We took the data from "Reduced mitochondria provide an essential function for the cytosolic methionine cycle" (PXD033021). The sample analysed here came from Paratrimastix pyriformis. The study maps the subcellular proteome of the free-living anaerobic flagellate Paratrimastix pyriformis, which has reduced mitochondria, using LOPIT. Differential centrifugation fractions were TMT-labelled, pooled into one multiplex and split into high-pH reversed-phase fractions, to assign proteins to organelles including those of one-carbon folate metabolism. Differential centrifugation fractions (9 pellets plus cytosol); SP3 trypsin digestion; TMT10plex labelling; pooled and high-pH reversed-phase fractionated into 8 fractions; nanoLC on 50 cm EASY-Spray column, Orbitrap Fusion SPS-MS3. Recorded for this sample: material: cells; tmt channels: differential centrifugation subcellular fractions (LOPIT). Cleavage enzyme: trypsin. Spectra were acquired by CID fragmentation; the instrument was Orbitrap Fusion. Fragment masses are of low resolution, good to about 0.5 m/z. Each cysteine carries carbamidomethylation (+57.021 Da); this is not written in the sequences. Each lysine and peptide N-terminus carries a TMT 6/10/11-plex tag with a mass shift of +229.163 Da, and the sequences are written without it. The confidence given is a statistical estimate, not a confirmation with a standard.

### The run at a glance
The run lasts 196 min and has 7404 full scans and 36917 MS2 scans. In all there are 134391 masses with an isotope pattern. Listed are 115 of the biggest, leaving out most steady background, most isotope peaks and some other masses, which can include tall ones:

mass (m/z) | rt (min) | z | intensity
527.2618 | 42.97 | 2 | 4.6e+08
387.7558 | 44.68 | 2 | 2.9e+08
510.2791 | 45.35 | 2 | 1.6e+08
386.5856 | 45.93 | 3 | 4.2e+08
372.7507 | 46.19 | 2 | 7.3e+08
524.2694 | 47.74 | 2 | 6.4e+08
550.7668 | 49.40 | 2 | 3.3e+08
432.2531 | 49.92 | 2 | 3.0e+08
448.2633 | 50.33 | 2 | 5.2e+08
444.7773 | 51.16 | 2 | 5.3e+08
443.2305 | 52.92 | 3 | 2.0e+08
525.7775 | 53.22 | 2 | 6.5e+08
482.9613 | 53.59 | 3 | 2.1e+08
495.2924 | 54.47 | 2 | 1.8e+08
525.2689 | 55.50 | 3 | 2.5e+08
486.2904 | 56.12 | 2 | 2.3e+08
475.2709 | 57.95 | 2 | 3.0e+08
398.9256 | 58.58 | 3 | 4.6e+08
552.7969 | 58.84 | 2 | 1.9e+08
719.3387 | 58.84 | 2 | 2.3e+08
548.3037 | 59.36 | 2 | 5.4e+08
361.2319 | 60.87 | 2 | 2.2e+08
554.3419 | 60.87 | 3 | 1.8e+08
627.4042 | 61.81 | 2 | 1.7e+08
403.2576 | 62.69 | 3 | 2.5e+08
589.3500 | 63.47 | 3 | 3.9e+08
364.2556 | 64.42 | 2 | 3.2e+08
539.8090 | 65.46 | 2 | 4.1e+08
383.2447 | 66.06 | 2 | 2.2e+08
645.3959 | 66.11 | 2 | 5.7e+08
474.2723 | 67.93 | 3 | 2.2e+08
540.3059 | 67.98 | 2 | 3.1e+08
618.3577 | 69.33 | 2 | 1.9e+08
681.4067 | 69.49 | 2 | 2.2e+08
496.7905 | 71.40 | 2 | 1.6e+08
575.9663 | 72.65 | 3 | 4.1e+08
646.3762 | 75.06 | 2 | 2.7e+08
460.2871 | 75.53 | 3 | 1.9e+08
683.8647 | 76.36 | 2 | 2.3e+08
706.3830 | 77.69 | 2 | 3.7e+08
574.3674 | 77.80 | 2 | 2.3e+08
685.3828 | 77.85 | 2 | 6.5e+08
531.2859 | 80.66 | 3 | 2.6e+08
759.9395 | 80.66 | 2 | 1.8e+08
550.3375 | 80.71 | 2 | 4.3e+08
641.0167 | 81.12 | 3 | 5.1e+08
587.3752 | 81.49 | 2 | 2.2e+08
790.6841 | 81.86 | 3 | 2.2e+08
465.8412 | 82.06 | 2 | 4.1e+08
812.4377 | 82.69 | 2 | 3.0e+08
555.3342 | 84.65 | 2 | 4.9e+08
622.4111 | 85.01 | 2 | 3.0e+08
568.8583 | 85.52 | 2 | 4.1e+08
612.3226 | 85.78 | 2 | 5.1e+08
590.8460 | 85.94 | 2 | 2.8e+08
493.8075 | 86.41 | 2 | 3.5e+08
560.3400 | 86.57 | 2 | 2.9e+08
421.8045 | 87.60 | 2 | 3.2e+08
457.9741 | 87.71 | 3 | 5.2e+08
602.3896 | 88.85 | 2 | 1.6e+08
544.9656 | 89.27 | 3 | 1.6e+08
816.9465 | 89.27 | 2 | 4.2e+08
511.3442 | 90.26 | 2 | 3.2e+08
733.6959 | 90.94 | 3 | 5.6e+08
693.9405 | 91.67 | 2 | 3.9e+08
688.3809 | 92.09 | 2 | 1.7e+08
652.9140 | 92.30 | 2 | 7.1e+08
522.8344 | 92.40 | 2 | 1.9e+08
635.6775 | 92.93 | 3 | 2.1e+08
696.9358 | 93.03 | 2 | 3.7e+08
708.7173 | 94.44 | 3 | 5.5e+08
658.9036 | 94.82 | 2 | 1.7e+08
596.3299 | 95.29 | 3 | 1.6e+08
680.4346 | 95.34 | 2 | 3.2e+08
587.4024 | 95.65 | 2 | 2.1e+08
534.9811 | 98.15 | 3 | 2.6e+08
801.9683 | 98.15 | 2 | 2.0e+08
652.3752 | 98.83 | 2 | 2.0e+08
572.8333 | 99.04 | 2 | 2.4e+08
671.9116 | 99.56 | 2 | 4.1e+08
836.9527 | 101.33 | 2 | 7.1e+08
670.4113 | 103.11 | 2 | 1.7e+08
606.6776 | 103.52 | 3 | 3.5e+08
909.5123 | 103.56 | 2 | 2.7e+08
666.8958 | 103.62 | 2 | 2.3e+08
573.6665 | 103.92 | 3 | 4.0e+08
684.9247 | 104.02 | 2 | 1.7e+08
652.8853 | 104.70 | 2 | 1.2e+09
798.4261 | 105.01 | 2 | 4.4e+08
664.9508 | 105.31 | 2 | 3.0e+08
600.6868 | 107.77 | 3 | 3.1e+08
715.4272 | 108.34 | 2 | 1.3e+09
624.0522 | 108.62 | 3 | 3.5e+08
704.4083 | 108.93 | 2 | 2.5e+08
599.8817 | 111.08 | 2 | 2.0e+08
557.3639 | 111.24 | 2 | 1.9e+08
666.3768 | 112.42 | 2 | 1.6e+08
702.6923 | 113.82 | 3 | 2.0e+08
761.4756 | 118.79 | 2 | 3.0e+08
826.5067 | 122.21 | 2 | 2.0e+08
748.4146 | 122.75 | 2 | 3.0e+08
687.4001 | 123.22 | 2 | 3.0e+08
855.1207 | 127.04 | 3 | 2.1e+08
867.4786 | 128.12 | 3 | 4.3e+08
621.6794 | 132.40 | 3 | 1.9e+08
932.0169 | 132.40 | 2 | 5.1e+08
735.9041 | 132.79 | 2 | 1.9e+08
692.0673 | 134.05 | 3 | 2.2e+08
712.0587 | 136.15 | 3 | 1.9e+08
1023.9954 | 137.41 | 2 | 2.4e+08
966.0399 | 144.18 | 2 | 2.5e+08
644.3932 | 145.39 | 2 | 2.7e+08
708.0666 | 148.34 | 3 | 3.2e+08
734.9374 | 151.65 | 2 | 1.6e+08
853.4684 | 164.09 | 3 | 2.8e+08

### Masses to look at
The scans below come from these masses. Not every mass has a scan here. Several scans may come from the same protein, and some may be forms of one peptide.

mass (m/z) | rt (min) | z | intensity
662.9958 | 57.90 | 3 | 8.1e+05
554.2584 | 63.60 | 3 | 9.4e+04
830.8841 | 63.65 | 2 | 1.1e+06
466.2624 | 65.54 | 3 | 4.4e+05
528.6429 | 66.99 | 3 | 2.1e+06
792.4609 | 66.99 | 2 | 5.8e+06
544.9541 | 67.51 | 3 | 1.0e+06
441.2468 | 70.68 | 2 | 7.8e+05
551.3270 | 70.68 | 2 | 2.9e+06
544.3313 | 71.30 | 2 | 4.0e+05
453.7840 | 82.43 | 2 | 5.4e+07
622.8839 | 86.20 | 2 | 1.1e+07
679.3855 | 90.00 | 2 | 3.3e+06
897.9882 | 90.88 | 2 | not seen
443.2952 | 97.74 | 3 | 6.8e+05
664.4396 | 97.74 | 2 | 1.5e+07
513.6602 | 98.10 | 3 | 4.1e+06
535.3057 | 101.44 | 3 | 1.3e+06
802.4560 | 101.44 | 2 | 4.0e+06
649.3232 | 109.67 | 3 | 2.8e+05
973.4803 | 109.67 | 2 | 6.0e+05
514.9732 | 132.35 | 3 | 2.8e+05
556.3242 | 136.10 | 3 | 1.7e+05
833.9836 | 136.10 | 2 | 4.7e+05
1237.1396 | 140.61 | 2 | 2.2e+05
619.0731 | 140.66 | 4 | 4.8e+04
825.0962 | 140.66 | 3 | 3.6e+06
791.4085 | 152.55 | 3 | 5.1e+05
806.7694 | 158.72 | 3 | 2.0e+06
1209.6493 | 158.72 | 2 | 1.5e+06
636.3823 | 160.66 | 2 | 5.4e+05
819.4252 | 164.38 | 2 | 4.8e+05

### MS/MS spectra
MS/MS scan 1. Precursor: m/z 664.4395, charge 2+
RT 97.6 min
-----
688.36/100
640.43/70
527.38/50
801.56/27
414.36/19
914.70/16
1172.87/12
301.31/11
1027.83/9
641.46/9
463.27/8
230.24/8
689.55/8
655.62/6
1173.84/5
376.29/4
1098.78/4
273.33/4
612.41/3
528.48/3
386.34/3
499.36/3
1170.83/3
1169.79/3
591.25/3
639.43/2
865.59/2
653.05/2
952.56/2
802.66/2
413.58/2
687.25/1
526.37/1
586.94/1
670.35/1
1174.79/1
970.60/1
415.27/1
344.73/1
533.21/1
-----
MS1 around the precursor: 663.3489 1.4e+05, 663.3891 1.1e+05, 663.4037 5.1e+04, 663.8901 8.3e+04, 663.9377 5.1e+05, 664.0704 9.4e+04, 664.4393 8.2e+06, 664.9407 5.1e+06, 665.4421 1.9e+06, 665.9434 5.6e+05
Assignments: y1 +K = 376.29, y2 +S = 463.27, y3 +Q = 591.25, y4 +P = 688.36, y5 +L = 801.56, y6 +L = 914.70, y7 +L = 1027.83, b1 +A = 301.31, b2 +L = 414.36, b3 +L = 527.38, b4 +L = 640.43, b6 +PQ = 865.59, b7 +S = 952.56, a1 = 273.33, a2 = 386.34, a3 = 499.36, a4 = 612.41, p-H2O²⁺ = 655.62, b2 M+1 = 415.27, b3 M+1 = 528.48, b4 M+1 = 641.46, y4 M+1 = 689.55, y5 M+1 = 802.66
Candidate sequences: {"ALLLPQSK": "99%"}
From: HECT E3 ubiquitin ligase (PAPYR_11101, A0ABQ8U8Q8)

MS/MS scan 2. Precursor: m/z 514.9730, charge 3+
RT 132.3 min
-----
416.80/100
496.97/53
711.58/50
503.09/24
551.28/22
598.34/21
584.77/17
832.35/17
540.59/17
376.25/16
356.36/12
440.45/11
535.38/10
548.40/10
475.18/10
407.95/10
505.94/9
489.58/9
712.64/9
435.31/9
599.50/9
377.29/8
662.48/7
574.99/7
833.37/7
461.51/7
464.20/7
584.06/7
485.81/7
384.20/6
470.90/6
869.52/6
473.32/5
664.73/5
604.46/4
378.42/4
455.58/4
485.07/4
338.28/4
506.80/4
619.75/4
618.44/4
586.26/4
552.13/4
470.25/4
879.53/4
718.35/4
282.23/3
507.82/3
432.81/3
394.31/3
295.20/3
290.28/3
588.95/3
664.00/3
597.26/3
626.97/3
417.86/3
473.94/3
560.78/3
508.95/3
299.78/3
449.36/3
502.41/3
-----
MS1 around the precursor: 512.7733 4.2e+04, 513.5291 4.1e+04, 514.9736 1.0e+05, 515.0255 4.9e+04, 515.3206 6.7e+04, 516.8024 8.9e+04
Assignments: y2 +DR = 290.28, y4 +SS = 464.20, y5 +S = 551.28, y8 +PAL = 832.35, y8²⁺ = 416.80, y9²⁺ +L = 473.32, b4 = 598.34, b5 +L = 711.58, b5²⁺ = 356.36, b7 +PA = 879.53, b7²⁺ = 440.45, b8²⁺ +L = 496.97, b9²⁺ +S = 540.59, y8-H2O²⁺ = 407.95, y5 M+1 = 552.13, b4 M+1 = 599.50, b5 M+1 = 712.64, y8 M+1 = 833.37
Candidate sequences: {"IAALLPALSSSDR": "99%"}
From: HECT E3 ubiquitin ligase (PAPYR_11101, A0ABQ8U8Q8)

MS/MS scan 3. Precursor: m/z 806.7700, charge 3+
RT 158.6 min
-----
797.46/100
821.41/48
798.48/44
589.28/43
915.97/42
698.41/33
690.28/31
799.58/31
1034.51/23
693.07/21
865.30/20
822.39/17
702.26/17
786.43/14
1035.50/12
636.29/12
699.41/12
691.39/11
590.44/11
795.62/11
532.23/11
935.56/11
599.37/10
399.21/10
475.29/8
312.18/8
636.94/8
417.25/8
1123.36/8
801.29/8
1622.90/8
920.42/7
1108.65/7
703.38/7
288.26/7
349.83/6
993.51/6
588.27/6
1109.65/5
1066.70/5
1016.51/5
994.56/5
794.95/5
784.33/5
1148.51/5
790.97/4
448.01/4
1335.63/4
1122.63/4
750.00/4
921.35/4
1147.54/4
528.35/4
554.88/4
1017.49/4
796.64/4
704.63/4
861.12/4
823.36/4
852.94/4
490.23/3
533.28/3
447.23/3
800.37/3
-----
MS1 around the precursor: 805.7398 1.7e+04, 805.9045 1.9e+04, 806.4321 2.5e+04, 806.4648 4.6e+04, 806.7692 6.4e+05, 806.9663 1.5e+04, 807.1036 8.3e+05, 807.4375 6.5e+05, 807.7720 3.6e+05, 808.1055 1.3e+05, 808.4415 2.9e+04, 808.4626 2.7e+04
Assignments: y2 +LR = 288.26, y3 +E = 417.25, y4 +D = 532.23, y5 +G = 589.28, y6 +T = 690.28, y7 +M = 821.41, y8 +V = 920.42, y9 +N = 1034.51, y10 +L = 1147.54, y15²⁺ = 861.12, y19²⁺ = 1066.70, b3 +GLQ = 528.35, b4 +A = 599.37, b5 +V = 698.41, b6 +V = 797.46, b8 +PV = 993.51, b9 +D = 1108.65, b10²⁺ +Y = 636.29, b11²⁺ +L = 693.07, b12²⁺ +N = 750.00, b14²⁺ +VM = 865.30, b15²⁺ +T = 915.97, b19²⁺ = 1122.63, y9-H2O = 1016.51, y3-H2O or b6²⁺ = 399.21, y4 M+1 = 533.28, y5 M+1 = 590.44, y6 M+1 = 691.39, b5 M+1 = 699.41, b6 M+1 = 798.48, y7 M+1 = 822.39, y8 M+1 = 921.35, b8 M+1 = 994.56, y9 M+1 = 1035.50, b9 M+1 = 1109.65
Candidate sequences: {"GLQAVVPVDYLNVMTGDELR": "99%"}
From: HECT E3 ubiquitin ligase (PAPYR_11101, A0ABQ8U8Q8)

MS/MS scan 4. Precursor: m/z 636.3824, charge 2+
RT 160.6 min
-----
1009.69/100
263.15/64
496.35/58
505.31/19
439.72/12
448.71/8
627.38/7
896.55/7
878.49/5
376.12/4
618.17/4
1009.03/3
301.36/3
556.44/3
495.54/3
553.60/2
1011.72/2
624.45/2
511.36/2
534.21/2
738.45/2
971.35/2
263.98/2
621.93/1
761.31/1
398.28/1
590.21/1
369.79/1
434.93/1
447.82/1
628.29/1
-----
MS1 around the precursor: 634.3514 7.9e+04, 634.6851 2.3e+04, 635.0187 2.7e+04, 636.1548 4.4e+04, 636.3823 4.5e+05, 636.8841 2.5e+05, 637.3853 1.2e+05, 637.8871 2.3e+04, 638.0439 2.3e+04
Assignments: no ion series assigned
Candidate sequences: not identified

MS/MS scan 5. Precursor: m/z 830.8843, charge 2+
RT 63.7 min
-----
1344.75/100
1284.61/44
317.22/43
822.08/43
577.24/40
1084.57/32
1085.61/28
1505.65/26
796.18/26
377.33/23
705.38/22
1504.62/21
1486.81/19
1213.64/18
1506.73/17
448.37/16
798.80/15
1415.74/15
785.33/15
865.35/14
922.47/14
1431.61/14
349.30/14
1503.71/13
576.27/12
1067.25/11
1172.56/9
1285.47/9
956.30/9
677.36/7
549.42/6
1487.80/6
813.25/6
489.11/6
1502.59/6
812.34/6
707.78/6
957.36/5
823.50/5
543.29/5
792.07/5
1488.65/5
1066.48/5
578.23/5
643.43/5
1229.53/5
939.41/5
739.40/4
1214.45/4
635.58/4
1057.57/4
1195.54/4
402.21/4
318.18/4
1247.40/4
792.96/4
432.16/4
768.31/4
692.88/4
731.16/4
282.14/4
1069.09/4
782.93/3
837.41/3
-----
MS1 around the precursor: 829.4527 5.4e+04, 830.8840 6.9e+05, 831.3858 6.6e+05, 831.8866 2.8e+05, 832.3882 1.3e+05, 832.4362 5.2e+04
Assignments: y3 +AAR = 317.22, y4 +D = 432.16, y6 +SG = 576.27, y7 +Y = 739.40, y8 +G = 796.18, y9 +C = 956.30, y10 +Q = 1084.57, y11 +E = 1213.64, y12 +A = 1284.61, b1 +F = 377.33, b2 +A = 448.37, b3 +E = 577.24, b4 +Q = 705.38, b5 +C = 865.35, b6 +G = 922.47, b8 +YS = 1172.56, b9 +G = 1229.53, b10 +D = 1344.75, b11 +A = 1415.74, b12 +A = 1486.81, y9-NH3 = 939.41, y10-H2O = 1066.48, y11-H2O = 1195.54, a1 = 349.30, a3 = 549.42, a4 = 677.36, a5 = 837.41, a7 = 1057.57, p-H2O²⁺ = 822.08, b3 M+1 = 578.23, y9 M+1 = 957.36, y11 M+1 = 1214.45, y12 M+1 = 1285.47, b12 M+1 = 1487.80
Candidate sequences: {"FAEQCGYSGDAAR": "99%"}
From: TOG domain-containing protein (PAPYR_3213, A0ABQ8UT97)

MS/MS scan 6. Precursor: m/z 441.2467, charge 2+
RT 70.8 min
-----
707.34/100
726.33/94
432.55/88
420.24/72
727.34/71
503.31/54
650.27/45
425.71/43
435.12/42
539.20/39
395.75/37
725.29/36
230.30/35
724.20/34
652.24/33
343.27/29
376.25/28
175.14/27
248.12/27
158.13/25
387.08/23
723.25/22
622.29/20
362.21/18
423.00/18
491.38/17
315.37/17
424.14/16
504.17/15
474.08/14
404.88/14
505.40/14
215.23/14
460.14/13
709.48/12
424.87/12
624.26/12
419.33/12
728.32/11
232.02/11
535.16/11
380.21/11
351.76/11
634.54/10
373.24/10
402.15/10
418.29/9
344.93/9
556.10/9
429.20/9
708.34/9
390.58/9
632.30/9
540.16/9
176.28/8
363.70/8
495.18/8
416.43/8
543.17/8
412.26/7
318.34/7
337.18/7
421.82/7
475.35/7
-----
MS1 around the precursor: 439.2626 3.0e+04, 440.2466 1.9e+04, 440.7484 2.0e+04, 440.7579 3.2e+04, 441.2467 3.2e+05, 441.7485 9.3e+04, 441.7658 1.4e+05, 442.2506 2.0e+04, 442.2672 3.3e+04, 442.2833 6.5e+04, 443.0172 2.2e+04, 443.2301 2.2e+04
Assignments: no ion series assigned
Candidate sequences: no peptide assigned

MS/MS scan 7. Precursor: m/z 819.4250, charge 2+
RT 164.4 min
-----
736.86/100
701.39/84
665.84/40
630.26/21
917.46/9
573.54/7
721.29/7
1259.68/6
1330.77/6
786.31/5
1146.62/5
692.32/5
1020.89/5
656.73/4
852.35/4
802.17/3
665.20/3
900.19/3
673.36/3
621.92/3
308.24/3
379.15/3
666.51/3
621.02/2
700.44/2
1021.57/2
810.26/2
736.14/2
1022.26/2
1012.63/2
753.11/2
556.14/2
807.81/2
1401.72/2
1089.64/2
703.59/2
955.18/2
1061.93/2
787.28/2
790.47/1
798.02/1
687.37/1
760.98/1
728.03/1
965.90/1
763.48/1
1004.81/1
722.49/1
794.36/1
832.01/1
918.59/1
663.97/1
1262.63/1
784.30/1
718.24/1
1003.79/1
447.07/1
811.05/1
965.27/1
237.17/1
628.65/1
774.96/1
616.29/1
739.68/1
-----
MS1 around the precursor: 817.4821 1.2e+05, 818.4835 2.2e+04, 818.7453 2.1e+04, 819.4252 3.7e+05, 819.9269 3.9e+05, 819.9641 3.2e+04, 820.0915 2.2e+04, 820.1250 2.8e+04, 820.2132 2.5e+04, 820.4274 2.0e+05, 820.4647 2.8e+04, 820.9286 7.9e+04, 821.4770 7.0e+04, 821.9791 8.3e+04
Assignments: y3 +AAF = 308.24, y4 +A = 379.15, y8 = 721.29, y9 +M = 852.35, b4 = 673.36, b5 +L = 786.31, b6 +M = 917.46, b9 +GDG = 1146.62, b10 +L = 1259.68, b11 +A = 1330.77, b12 +A = 1401.72, y8 M+1 = 722.49, b5 M+1 = 787.28, b6 M+1 = 918.59
Candidate sequences: {"ESLNLMGDGLAAAF": "90%"}
From: HECT E3 ubiquitin ligase (PAPYR_11101, A0ABQ8U8Q8)

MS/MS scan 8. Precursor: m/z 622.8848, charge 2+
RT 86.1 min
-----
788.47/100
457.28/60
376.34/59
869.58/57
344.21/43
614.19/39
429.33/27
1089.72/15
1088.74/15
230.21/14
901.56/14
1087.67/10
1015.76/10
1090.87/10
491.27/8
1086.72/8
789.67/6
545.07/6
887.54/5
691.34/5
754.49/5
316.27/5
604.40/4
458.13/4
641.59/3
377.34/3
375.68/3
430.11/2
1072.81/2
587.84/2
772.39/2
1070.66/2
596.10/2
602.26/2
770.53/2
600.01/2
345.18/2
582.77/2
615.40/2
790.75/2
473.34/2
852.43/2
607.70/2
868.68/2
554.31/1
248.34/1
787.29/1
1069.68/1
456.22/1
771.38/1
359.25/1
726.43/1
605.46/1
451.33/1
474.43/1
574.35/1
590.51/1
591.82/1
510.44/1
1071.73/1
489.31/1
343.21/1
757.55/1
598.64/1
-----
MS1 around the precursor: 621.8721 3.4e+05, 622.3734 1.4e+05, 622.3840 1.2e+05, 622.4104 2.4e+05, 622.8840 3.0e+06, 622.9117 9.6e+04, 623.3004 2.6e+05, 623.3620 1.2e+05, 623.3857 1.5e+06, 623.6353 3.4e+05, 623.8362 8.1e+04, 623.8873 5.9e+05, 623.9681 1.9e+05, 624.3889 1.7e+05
Assignments: y1 +K = 376.34, y2 +D = 491.27, y3 +L = 604.40, y4 +S = 691.34, y5 +P = 788.47, y6 +L = 901.56, b1 +N = 344.21, b2 +L = 457.28, b5 +PSL = 754.49, b6 +D = 869.58, a1 = 316.27, a2 = 429.33, p-H2O²⁺ = 614.19, y1 M+1 = 377.34, b2 M+1 = 458.13, y3 M+1 = 605.46
Candidate sequences: {"NLPSLDK": "99%"}
From: StAR-related lipid transfer protein (PAPYR_10573, A0ABQ8U8C8)

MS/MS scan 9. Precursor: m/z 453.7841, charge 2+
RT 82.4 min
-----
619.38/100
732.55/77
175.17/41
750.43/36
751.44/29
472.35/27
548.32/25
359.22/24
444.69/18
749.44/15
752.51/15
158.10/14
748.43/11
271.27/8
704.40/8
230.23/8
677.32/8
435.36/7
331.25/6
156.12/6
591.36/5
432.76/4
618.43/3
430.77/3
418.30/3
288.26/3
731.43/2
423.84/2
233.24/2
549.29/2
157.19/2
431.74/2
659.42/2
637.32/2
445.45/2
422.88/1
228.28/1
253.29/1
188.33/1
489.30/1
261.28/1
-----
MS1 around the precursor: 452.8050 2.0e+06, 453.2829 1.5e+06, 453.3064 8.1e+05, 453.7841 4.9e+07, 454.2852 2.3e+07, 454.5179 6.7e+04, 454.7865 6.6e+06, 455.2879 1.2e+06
Assignments: no ion series assigned
Candidate sequences: unassigned

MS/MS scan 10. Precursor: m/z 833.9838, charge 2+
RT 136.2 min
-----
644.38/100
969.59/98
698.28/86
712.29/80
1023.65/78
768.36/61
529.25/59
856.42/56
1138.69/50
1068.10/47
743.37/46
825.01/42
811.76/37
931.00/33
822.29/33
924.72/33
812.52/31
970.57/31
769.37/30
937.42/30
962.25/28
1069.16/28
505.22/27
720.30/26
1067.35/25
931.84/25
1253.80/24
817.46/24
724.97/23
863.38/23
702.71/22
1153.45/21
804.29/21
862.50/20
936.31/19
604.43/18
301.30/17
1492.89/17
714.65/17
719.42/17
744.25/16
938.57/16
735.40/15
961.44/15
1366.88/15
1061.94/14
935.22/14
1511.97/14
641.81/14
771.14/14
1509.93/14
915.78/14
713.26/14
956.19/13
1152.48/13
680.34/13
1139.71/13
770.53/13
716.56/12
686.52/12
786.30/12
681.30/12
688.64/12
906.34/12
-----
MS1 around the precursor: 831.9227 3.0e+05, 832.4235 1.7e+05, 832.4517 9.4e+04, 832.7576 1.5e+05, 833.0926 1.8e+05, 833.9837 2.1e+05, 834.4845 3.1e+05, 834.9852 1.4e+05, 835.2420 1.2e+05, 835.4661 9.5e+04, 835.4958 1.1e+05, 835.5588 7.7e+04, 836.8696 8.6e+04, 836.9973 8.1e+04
Assignments: y6 = 698.28, y7 +I = 811.76, y8 +L = 924.72, y9 +V = 1023.65, y10 +D = 1138.69, y11 +D = 1253.80, y12 +L = 1366.88, b1 +A = 301.30, b3 +LD = 529.25, b4 +D = 644.38, b5 +V = 743.37, b6 +L = 856.42, b7 +I = 969.59, b12 = 1492.89, y6-H2O = 680.34, p-H2O²⁺ = 825.01, b5 M+1 = 744.25, b7 M+1 = 970.57, y10 M+1 = 1139.71
Candidate sequences: {"ALDDVLIPTPLDR": "99%"}
From: Uncharacterized protein (PAPYR_9412, A0ABQ8U8H8)

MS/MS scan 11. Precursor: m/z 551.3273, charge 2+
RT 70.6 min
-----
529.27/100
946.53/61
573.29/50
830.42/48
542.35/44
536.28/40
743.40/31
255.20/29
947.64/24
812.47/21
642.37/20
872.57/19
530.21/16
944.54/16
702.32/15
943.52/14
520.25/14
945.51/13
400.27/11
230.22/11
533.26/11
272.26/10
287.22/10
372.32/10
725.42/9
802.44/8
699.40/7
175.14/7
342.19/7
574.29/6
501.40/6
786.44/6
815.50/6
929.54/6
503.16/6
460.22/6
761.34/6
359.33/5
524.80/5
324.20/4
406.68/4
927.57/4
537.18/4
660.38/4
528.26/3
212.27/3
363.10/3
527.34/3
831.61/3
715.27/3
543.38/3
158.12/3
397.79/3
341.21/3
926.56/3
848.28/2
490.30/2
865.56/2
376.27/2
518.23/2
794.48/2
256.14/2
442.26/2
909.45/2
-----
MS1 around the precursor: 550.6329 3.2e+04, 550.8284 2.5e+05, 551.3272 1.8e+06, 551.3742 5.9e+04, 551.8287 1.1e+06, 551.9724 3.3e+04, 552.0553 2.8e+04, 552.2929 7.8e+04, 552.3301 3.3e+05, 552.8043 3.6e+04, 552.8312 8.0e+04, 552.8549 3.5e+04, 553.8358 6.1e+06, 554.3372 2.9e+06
Assignments: y1 +R = 175.14, y2 +P = 272.26, y4 +TS = 460.22, y5 +L = 573.29, y6 +E = 702.32, y7 +I = 815.50, b1 +G = 287.22, b2 +I = 400.27, b3 +E = 529.27, b4 +L = 642.37, b5 +T = 743.40, b6 +S = 830.42, b7 +P = 927.57, y1-NH3 = 158.12, y2-NH3 = 255.20, y3-H2O = 341.21, y3-NH3 = 342.19, y4-H2O = 442.26, b5-H2O = 725.42, b6-H2O = 812.47, b7-H2O = 909.45, a2 = 372.32, a3 = 501.40, a6 = 802.44, p-H2O²⁺ = 542.35, b3 M+1 = 530.21, y5 M+1 = 574.29, b6 M+1 = 831.61
Candidate sequences: {"GIELTSPR": "99%"}
From: HECT E3 ubiquitin ligase (PAPYR_11101, A0ABQ8U8Q8)

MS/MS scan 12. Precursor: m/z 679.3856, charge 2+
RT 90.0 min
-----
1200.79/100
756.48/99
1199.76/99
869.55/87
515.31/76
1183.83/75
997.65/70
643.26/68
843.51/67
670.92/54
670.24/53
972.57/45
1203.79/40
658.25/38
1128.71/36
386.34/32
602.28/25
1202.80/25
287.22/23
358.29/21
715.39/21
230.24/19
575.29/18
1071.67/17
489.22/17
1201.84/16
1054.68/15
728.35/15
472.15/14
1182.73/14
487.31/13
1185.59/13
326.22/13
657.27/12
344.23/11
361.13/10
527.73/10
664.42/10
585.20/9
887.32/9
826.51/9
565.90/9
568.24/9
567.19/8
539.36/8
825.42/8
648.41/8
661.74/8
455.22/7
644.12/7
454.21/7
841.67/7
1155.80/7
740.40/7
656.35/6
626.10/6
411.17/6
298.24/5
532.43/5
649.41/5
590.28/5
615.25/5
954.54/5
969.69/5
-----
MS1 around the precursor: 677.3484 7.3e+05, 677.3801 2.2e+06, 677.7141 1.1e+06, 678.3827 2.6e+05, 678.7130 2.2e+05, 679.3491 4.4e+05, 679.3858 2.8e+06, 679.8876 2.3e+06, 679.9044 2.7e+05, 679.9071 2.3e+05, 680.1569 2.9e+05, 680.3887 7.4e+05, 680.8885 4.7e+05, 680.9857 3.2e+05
Assignments: y3 +GER = 361.13, y4 +Q = 489.22, y5 +L = 602.28, y6 +L = 715.39, y7 +Q = 843.51, y8 +E = 972.57, y9 +V = 1071.67, b1 +G = 287.22, b2 +V = 386.34, b3 +E = 515.31, b4 +Q = 643.26, b5 +L = 756.48, b6 +L = 869.55, b7 +Q = 997.65, b8 +G = 1054.68, b9 +E = 1183.83, y3-NH3 = 344.23, y4-NH3 = 472.15, y7-H2O = 825.42, y7-NH3 = 826.51, y8-H2O = 954.54, a2 = 358.29, a3 = 487.31, a4 = 615.25, a7 = 969.69, p-H2O²⁺ = 670.24, b4 M+1 = 644.12
Candidate sequences: {"GVEQLLQGER": "99%"}
From: Uncharacterized protein (PAPYR_3657, A0ABQ8UM59)

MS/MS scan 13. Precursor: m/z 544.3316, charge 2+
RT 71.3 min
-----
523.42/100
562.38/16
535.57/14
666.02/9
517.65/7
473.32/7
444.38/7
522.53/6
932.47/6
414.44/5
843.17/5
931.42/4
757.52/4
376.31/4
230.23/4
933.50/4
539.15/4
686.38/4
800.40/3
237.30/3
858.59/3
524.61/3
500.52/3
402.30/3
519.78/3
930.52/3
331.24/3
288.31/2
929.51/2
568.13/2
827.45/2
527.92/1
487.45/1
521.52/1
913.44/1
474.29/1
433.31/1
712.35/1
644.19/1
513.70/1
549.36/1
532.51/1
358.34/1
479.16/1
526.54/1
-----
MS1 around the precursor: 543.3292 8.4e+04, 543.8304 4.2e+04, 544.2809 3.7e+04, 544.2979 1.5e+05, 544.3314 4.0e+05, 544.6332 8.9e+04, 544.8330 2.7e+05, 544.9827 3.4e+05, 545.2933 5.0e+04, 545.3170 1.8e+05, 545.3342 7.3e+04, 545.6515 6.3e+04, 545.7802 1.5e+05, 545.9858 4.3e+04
Assignments: y2 +LR = 288.31, y3 +R = 444.38, b6 = 800.40, p-H2O²⁺ = 535.57
Candidate sequences: {"GAANTRLR": "50%", "another sequence or form": "50%"}
From: Uncharacterized protein (PAPYR_6525, A0ABQ8UKM1), if the peptide is right

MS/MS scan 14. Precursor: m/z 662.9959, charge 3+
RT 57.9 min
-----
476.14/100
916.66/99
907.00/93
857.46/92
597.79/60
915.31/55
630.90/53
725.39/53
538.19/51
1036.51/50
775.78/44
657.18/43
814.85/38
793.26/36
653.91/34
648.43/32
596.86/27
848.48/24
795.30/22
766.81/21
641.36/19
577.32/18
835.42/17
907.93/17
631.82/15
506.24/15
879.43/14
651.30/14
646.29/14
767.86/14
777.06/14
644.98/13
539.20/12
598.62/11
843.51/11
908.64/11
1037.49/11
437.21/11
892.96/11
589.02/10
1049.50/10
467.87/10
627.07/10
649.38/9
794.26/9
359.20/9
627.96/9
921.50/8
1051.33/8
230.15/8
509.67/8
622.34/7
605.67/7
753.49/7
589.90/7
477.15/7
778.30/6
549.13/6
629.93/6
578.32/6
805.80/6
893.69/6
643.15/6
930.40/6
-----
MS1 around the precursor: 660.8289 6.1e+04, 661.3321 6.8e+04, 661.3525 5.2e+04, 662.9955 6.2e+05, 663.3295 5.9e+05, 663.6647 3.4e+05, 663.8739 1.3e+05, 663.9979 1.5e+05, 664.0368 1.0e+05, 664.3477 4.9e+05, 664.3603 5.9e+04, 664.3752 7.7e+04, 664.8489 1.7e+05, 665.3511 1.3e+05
Assignments: y3 +YVR = 437.21, y4 +T = 538.19, y6 +QE = 795.30, y7²⁺ +R = 476.14, y9²⁺ +QD = 597.79, y13²⁺ = 814.85, b1 +E = 359.20, b2 +F = 506.24, b3 +A = 577.32, b5 +SE = 793.26, b6 +Q = 921.50, b7 +D = 1036.51, b8²⁺ +R = 596.86, b10²⁺ +QE = 725.39, b11²⁺ +T = 775.78, b12²⁺ +Y = 857.46, b13²⁺ +V = 907.00, y13-H2O²⁺ = 805.80, b4-H2O = 646.29, b7-H2O²⁺ = 509.67, b11-H2O²⁺ = 766.81, b12-H2O²⁺ = 848.48, p-H2O³⁺ = 657.18, y4 M+1 = 539.20, b3 M+1 = 578.32, b5 M+1 = 794.26, b7 M+1 = 1037.49
Candidate sequences: {"EFASEQDRQETYVR": "99%"}
From: HECT E3 ubiquitin ligase (PAPYR_11101, A0ABQ8U8Q8)

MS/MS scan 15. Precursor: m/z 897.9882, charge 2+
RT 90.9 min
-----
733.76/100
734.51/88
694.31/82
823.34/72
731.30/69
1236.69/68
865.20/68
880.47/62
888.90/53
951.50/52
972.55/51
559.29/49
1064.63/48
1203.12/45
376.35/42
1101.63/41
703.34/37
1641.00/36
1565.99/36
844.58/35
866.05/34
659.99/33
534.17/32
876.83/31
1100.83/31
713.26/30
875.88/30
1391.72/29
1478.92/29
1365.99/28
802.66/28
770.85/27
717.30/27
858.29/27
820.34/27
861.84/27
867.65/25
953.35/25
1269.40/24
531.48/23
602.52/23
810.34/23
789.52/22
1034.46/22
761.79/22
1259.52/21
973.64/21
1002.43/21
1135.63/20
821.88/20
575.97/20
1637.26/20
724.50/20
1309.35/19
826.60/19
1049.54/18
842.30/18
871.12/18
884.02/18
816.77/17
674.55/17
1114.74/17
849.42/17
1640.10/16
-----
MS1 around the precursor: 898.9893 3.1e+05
Assignments: y1 +K = 376.35, y3 +SA = 534.17, y4 +C = 694.31, y5 +E = 823.34, y6 +Q = 951.50, y7 +L = 1064.63, y8 +A = 1135.63, y9 +T = 1236.69, y11 +LE = 1478.92, b3 +SLE = 559.29, b5 +TA = 731.30, b6 +L = 844.58, b7 +Q = 972.55, b8 +E = 1101.63, y10-H2O²⁺ = 674.55, b5-H2O = 713.26, b6-H2O = 826.60, a3 = 531.48, a11 = 1391.72, p-H2O²⁺ = 888.90, b7 M+1 = 973.64
Candidate sequences: {"SLETALQECSAK": "99%"}
From: HECT E3 ubiquitin ligase (PAPYR_11101, A0ABQ8U8Q8)

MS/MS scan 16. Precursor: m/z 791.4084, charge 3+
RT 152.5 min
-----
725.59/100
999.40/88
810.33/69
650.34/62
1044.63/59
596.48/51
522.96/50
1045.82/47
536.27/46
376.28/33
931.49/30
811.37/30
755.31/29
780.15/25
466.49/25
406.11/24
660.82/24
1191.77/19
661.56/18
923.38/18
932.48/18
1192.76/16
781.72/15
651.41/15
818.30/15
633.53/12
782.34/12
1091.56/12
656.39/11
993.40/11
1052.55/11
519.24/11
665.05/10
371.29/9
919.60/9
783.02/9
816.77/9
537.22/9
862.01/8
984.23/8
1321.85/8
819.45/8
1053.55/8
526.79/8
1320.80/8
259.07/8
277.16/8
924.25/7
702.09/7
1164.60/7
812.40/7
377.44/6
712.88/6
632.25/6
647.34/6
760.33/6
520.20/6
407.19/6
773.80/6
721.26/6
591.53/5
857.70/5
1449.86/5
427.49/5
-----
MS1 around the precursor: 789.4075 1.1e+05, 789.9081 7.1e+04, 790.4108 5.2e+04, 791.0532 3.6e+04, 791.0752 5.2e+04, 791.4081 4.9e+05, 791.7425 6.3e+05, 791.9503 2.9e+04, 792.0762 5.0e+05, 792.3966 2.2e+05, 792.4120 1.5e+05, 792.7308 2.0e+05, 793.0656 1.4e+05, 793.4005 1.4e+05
Assignments: y1 +K = 376.28, y2 +C = 536.27, y3 +N = 650.34, y4 +C = 810.33, y5 +L = 923.38, y6 +E = 1052.55, y6²⁺ = 526.79, y7²⁺ +E = 591.53, y8²⁺ +F = 665.05, y9²⁺ +L = 721.26, b5 = 818.30, b6 +L = 931.49, b6²⁺ = 466.49, b7 +L = 1044.63, b7²⁺ = 522.96, b8 +F = 1191.77, b8²⁺ = 596.48, b9 +E = 1320.80, b9²⁺ = 660.82, b10 +E = 1449.86, b10²⁺ = 725.59, b11²⁺ +L = 781.72, b12²⁺ +C = 862.01, b14²⁺ +NC = 999.40, y2-NH3 = 519.24, y3-H2O = 632.25, y7-NH3 = 1164.60, y1 M+1 = 377.44, y2 M+1 = 537.22, y3 M+1 = 651.41, y4 M+1 = 811.37, b5 M+1 = 819.45, y5 M+1 = 924.25, b6 M+1 = 932.48, b7 M+1 = 1045.82, y6 M+1 = 1053.55, b8 M+1 = 1192.76
Candidate sequences: {"MQESLLLFEELCNCK": "99%"}
From: Guanine nucleotide-binding protein alpha-1 subunit (PAPYR_2574, A0ABQ8URP4)

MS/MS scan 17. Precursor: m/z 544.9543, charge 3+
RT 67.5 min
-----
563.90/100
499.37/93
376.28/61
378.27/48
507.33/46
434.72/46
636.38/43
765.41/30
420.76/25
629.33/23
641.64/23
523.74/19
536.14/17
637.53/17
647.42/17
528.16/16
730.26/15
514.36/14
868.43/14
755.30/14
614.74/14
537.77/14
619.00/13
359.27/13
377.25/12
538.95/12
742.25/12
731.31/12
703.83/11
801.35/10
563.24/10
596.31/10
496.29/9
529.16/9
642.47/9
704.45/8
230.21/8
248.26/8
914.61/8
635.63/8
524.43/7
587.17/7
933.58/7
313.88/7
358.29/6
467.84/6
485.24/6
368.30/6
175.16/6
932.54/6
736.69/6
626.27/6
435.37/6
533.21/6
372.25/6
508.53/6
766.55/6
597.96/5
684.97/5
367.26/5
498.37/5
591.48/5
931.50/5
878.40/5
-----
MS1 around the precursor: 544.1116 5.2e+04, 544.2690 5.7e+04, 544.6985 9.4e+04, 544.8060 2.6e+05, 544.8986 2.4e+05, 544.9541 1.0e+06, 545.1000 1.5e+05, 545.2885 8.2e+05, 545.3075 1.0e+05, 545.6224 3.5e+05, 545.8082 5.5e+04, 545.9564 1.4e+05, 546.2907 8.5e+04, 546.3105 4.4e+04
Assignments: y1 +K = 376.28, y2 +M = 507.33, y3 +E = 636.38, y4 +E = 765.41, y5 +I = 878.40, b1 +H = 367.26, b2 +M = 498.37, b3 +Q = 626.27, b3²⁺ = 313.88, b4 +E = 755.30, b4²⁺ = 378.27, b5 +I = 868.43, b5²⁺ = 434.72, b6²⁺ +E = 499.37, b7²⁺ +E = 563.90, b8²⁺ +M = 629.33, y1-H2O = 358.29, y1-NH3 = 359.27, y1 M+1 = 377.25, y2 M+1 = 508.53, y3 M+1 = 637.53, y4 M+1 = 766.55
Candidate sequences: {"HMQEIEEMK": "99%"}
From: Uncharacterized protein (PAPYR_3152, A0ABQ8UT48)

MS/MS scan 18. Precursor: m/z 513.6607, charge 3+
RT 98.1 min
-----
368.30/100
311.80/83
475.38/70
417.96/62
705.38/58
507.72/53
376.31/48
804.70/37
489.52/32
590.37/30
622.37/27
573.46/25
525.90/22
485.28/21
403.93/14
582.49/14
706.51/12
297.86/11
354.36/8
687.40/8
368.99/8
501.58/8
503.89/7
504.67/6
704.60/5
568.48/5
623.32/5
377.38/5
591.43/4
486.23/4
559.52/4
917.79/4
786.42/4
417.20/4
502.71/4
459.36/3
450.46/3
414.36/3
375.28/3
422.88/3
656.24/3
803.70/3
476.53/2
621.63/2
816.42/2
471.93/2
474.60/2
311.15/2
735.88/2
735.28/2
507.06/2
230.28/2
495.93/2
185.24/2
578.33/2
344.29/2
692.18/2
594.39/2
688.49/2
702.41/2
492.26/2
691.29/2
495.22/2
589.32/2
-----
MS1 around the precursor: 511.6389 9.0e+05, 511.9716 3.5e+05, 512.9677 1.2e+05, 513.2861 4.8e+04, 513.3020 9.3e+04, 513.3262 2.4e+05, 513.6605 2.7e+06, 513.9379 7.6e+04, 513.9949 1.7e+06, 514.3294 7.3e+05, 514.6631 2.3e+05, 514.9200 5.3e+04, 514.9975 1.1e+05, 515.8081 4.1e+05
Assignments: no ion series assigned
Candidate sequences: no reliable match

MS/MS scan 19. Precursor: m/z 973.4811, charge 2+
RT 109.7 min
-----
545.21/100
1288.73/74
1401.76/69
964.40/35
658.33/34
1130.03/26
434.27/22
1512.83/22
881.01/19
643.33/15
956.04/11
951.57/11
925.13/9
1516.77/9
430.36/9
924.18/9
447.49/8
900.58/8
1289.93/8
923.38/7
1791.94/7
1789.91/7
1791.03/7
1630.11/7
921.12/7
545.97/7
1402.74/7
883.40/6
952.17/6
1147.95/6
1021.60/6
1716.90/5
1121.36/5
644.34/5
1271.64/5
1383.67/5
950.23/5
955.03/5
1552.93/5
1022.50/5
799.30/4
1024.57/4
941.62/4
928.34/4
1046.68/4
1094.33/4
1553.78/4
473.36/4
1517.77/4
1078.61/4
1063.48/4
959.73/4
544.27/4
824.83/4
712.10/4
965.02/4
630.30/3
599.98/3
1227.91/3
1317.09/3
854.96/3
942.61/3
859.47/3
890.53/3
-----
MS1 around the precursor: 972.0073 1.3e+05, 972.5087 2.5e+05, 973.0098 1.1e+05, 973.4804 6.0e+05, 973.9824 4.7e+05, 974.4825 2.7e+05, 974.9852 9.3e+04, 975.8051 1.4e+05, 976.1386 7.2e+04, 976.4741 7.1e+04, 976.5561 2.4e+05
Assignments: y3 +VCR = 434.27, y6 +SYD = 799.30, y7 +T = 900.58, y8 +Y = 1063.48, y10 +PQ = 1288.73, y11 +L = 1401.76, y12 +D = 1516.77, b2 +SL = 430.36, b3 +D = 545.21, b4 +L = 658.33, b7 +PQY = 1046.68, b11 = 1512.83, y10-NH3 = 1271.64, y11-H2O = 1383.67, p-H2O²⁺ = 964.40, y10 M+1 = 1289.93, y11 M+1 = 1402.74, y12 M+1 = 1517.77
Candidate sequences: {"SLDLPQYTSYDVCR": "99%"}
From: HECT E3 ubiquitin ligase (PAPYR_11101, A0ABQ8U8Q8)

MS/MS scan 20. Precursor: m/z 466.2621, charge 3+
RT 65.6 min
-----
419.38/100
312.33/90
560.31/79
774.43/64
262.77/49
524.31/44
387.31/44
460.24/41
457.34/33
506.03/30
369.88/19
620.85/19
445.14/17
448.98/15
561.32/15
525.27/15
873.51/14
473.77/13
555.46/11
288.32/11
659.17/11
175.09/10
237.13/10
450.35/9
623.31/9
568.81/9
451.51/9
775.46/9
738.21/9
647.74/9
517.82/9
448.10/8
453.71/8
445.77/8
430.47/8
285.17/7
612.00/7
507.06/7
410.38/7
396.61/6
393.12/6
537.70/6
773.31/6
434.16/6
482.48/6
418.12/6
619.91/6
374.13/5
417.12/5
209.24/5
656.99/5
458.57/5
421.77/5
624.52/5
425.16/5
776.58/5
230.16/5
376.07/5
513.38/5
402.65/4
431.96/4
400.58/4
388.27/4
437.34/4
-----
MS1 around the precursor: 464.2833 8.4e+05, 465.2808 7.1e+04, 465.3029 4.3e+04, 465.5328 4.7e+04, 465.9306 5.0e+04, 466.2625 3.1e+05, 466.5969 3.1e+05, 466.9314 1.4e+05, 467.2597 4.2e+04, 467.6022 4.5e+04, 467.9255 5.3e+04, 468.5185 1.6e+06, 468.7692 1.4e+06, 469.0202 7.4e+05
Assignments: y1 +R = 175.09, y2 +L = 288.32, y3 +V = 387.31, y4 +H = 524.31, y4²⁺ = 262.77, y5 +V = 623.31, y5²⁺ = 312.33, y6²⁺ +D = 369.88, y7²⁺ +V = 419.38, b2 +GS = 374.13, b3 +A = 445.14, b4 +D = 560.31, b5 +V = 659.17, b6 +D = 774.43, b7 +V = 873.51, b7²⁺ = 437.34, b8²⁺ +H = 506.03, b9²⁺ +V = 555.46, b10²⁺ +L = 612.00, p-H2O³⁺ = 460.24, y3 M+1 = 388.27, y4 M+1 = 525.27, b4 M+1 = 561.32, b6 M+1 = 775.46
Candidate sequences: {"GSADVDVHVLR": "99%"}
From: HECT E3 ubiquitin ligase (PAPYR_11101, A0ABQ8U8Q8)

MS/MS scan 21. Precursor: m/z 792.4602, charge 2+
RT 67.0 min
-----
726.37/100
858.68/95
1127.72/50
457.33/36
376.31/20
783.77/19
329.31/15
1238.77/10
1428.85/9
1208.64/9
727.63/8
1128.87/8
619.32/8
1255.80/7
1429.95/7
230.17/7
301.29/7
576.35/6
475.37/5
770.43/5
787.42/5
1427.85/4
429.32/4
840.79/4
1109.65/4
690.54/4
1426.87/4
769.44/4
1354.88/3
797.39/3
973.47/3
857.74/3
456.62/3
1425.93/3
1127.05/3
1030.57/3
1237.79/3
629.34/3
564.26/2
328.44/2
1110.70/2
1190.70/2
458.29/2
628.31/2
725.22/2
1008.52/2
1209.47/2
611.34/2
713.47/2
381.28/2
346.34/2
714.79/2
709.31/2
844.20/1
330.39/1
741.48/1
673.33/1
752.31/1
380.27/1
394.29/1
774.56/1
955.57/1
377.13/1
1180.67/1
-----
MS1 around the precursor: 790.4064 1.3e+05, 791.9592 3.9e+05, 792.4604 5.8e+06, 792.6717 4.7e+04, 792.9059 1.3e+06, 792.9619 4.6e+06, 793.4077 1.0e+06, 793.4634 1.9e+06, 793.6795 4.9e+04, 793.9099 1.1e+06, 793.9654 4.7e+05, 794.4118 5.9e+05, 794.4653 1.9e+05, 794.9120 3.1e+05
Assignments: y1 +K = 376.31, y2 +V = 475.37, y3 +T = 576.35, y4 +N = 690.54, y5 +P = 787.42, y6 +A = 858.68, y7 +D = 973.47, y8 +G = 1030.57, y9 +P = 1127.72, y9²⁺ = 564.26, y10 +Q = 1255.80, y10²⁺ = 628.31, b1 +V = 329.31, b2 +Q = 457.33, b5 +PGD = 726.37, b6 +A = 797.39, b8 +PN = 1008.52, b10 +TV = 1208.64, y5-NH3 = 770.43, y10-H2O = 1237.79, y10-NH3 = 1238.77, b10-H2O = 1190.70, a1 = 301.29, a2 = 429.32, p-H2O²⁺ = 783.77, y1 M+1 = 377.13, y9 M+1 = 1128.87, b10 M+1 = 1209.47
Candidate sequences: {"VQPGDAPNTVK": "99%"}
From: StAR-related lipid transfer protein (PAPYR_10573, A0ABQ8U8C8)

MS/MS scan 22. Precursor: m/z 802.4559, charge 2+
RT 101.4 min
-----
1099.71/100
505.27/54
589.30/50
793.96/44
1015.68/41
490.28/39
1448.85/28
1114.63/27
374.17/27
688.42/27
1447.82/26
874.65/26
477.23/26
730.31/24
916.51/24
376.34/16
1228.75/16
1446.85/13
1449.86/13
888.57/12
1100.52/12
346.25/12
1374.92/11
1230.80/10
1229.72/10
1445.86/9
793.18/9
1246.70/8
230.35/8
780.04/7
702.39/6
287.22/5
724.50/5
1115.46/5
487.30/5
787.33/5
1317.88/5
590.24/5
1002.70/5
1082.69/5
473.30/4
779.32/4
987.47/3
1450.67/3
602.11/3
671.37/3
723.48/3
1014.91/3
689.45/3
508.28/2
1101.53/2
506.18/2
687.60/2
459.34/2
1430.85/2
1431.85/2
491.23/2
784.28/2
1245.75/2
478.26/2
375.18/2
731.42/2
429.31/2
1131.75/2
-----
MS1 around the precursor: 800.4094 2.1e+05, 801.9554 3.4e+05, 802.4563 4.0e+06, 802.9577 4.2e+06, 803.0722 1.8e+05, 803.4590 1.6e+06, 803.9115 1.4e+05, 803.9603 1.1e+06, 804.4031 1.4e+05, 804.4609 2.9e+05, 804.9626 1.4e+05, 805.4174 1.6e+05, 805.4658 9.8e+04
Assignments: y1 +K = 376.34, y2 +N = 490.28, y3 +V = 589.30, y4 +V = 688.42, y5 +W = 874.65, y6 +Q = 1002.70, y7 +P = 1099.71, y8 +M = 1230.80, y9 +S = 1317.88, b1 +G = 287.22, b2 +S = 374.17, b3 +M = 505.27, b5 +PQ = 730.31, b6 +W = 916.51, b7 +V = 1015.68, b8 +V = 1114.63, b9 +N = 1228.75, y2-NH3 = 473.30, y4-NH3 = 671.37, y7-NH3 = 1082.69, b3-H2O = 487.30, a2 = 346.25, a3 = 477.23, a5 = 702.39, a6 = 888.57, b2 M+1 = 375.18, y2 M+1 = 491.23, b3 M+1 = 506.18, y3 M+1 = 590.24, y4 M+1 = 689.45, b5 M+1 = 731.42, y7 M+1 = 1100.52, b8 M+1 = 1115.46, b9 M+1 = 1229.72
Candidate sequences: {"GSMPQWVVNK": "99%"}
From: StAR-related lipid transfer protein (PAPYR_10573, A0ABQ8U8C8)

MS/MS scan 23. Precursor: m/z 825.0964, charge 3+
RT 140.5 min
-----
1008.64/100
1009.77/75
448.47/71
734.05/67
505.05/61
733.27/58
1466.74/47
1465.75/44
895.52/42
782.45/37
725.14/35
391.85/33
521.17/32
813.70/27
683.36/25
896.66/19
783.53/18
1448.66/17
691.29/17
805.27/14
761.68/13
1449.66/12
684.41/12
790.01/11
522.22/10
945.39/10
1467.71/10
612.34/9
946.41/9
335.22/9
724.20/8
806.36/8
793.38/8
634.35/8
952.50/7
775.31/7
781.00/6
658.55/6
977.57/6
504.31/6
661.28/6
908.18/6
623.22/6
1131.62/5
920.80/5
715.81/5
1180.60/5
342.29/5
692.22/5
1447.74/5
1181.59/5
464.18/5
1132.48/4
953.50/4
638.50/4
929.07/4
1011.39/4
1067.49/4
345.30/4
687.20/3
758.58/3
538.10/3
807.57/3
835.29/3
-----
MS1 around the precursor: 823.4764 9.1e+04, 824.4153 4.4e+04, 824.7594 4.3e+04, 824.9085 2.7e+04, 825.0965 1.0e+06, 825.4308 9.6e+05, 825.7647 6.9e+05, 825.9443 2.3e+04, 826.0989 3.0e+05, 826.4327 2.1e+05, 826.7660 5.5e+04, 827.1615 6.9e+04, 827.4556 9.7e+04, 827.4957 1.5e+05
Assignments: y2 +CR = 335.22, y3 +E = 464.18, y4 +G = 521.17, y6 +GL = 691.29, y7 +N = 805.27, y8 +F = 952.50, y10 +NN = 1180.60, y13 +PTS = 1465.75, y13²⁺ = 733.27, y14²⁺ +I = 790.01, b1 +D = 345.30, b4 +PGL = 612.34, b5 +A = 683.36, b6 +V = 782.45, b6²⁺ = 391.85, b7 +L = 895.52, b7²⁺ = 448.47, b8 +I = 1008.64, b13²⁺ = 761.68, y13-NH3 = 1448.66, y14-H2O²⁺ = 781.00, b11-H2O²⁺ = 638.50, y4 M+1 = 522.22, b5 M+1 = 684.41, y6 M+1 = 692.22, b6 M+1 = 783.53, y7 M+1 = 806.36, b7 M+1 = 896.66, y8 M+1 = 953.50, b8 M+1 = 1009.77, y10 M+1 = 1181.59, y13-NH3 M+1 = 1449.66, y13 M+1 = 1466.74
Candidate sequences: {"DPGLAVLIPTSNNFNGLGECR": "99%"}
From: HECT E3 ubiquitin ligase (PAPYR_11101, A0ABQ8U8Q8)

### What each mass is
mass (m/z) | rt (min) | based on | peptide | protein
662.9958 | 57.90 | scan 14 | EFASEQDRQETYVR | HECT E3 ubiquitin ligase (A0ABQ8U8Q8)
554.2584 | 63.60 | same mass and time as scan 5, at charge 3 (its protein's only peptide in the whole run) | FAEQCGYSGDAAR | TOG domain-containing protein (A0ABQ8UT97) (rests on one peptide)
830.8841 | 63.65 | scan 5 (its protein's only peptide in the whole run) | FAEQCGYSGDAAR | TOG domain-containing protein (A0ABQ8UT97) (rests on one peptide)
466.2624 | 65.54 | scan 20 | GSADVDVHVLR | HECT E3 ubiquitin ligase (A0ABQ8U8Q8)
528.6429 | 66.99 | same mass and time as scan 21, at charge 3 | VQPGDAPNTVK | StAR-related lipid transfer protein (A0ABQ8U8C8)
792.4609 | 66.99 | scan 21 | VQPGDAPNTVK | StAR-related lipid transfer protein (A0ABQ8U8C8)
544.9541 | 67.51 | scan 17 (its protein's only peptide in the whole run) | HMQEIEEMK | Uncharacterized protein (A0ABQ8UT48) (rests on one peptide)
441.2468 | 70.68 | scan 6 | unlabelled | -
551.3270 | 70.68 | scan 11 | GIELTSPR | HECT E3 ubiquitin ligase (A0ABQ8U8Q8)
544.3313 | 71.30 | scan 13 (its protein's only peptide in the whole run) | GAANTRLR (uncertain) | Uncharacterized protein (A0ABQ8UKM1), if the peptide is right (rests on one peptide)
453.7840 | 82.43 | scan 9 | unlabelled | -
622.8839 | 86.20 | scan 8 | NLPSLDK | StAR-related lipid transfer protein (A0ABQ8U8C8)
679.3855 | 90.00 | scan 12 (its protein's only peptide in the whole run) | GVEQLLQGER | Uncharacterized protein (A0ABQ8UM59) (rests on one peptide)
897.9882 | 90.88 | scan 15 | SLETALQECSAK | HECT E3 ubiquitin ligase (A0ABQ8U8Q8)
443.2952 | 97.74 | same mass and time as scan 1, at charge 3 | ALLLPQSK | HECT E3 ubiquitin ligase (A0ABQ8U8Q8)
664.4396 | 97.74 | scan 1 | ALLLPQSK | HECT E3 ubiquitin ligase (A0ABQ8U8Q8)
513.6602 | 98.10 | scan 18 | unlabelled | -
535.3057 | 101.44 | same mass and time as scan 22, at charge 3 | GSMPQWVVNK | StAR-related lipid transfer protein (A0ABQ8U8C8)
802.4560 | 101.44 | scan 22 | GSMPQWVVNK | StAR-related lipid transfer protein (A0ABQ8U8C8)
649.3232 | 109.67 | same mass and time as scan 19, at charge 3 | SLDLPQYTSYDVCR | HECT E3 ubiquitin ligase (A0ABQ8U8Q8)
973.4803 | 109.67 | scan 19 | SLDLPQYTSYDVCR | HECT E3 ubiquitin ligase (A0ABQ8U8Q8)
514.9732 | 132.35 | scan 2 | IAALLPALSSSDR | HECT E3 ubiquitin ligase (A0ABQ8U8Q8)
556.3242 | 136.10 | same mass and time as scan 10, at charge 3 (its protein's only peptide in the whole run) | ALDDVLIPTPLDR | Uncharacterized protein (A0ABQ8U8H8) (rests on one peptide)
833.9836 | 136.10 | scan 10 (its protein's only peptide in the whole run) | ALDDVLIPTPLDR | Uncharacterized protein (A0ABQ8U8H8) (rests on one peptide)
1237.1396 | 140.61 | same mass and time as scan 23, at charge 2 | DPGLAVLIPTSNNFNGLGECR | HECT E3 ubiquitin ligase (A0ABQ8U8Q8)
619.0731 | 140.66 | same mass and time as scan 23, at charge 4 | DPGLAVLIPTSNNFNGLGECR | HECT E3 ubiquitin ligase (A0ABQ8U8Q8)
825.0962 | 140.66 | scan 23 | DPGLAVLIPTSNNFNGLGECR | HECT E3 ubiquitin ligase (A0ABQ8U8Q8)
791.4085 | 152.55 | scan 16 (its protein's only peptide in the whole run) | MQESLLLFEELCNCK | Guanine nucleotide-binding protein alpha-1 subunit (A0ABQ8URP4) (rests on one peptide)
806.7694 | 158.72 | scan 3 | GLQAVVPVDYLNVMTGDELR | HECT E3 ubiquitin ligase (A0ABQ8U8Q8)
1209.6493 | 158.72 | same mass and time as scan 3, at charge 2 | GLQAVVPVDYLNVMTGDELR | HECT E3 ubiquitin ligase (A0ABQ8U8Q8)
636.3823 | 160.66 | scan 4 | unlabelled | -
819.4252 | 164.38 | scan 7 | ESLNLMGDGLAAAF | HECT E3 ubiquitin ligase (A0ABQ8U8Q8)

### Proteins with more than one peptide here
- Scans 1, 2, 3, 7, 11, 14, 15, 19, 20 and 23: 10 peptides of HECT E3 ubiquitin ligase (PAPYR_11101, A0ABQ8U8Q8). These scans cover residues 2575-2588, 2627-2638, 2685-2697, 2869-2876, 3016-3029, 3231-3251, 3418-3425, 3432-3451, 3456-3466 and 3543-3556 of its 3582 residues.
- Scans 8, 21 and 22: 3 peptides of StAR-related lipid transfer protein (PAPYR_10573, A0ABQ8U8C8). These scans cover residues 163-173, 184-193 and 209-215 of its 247 residues.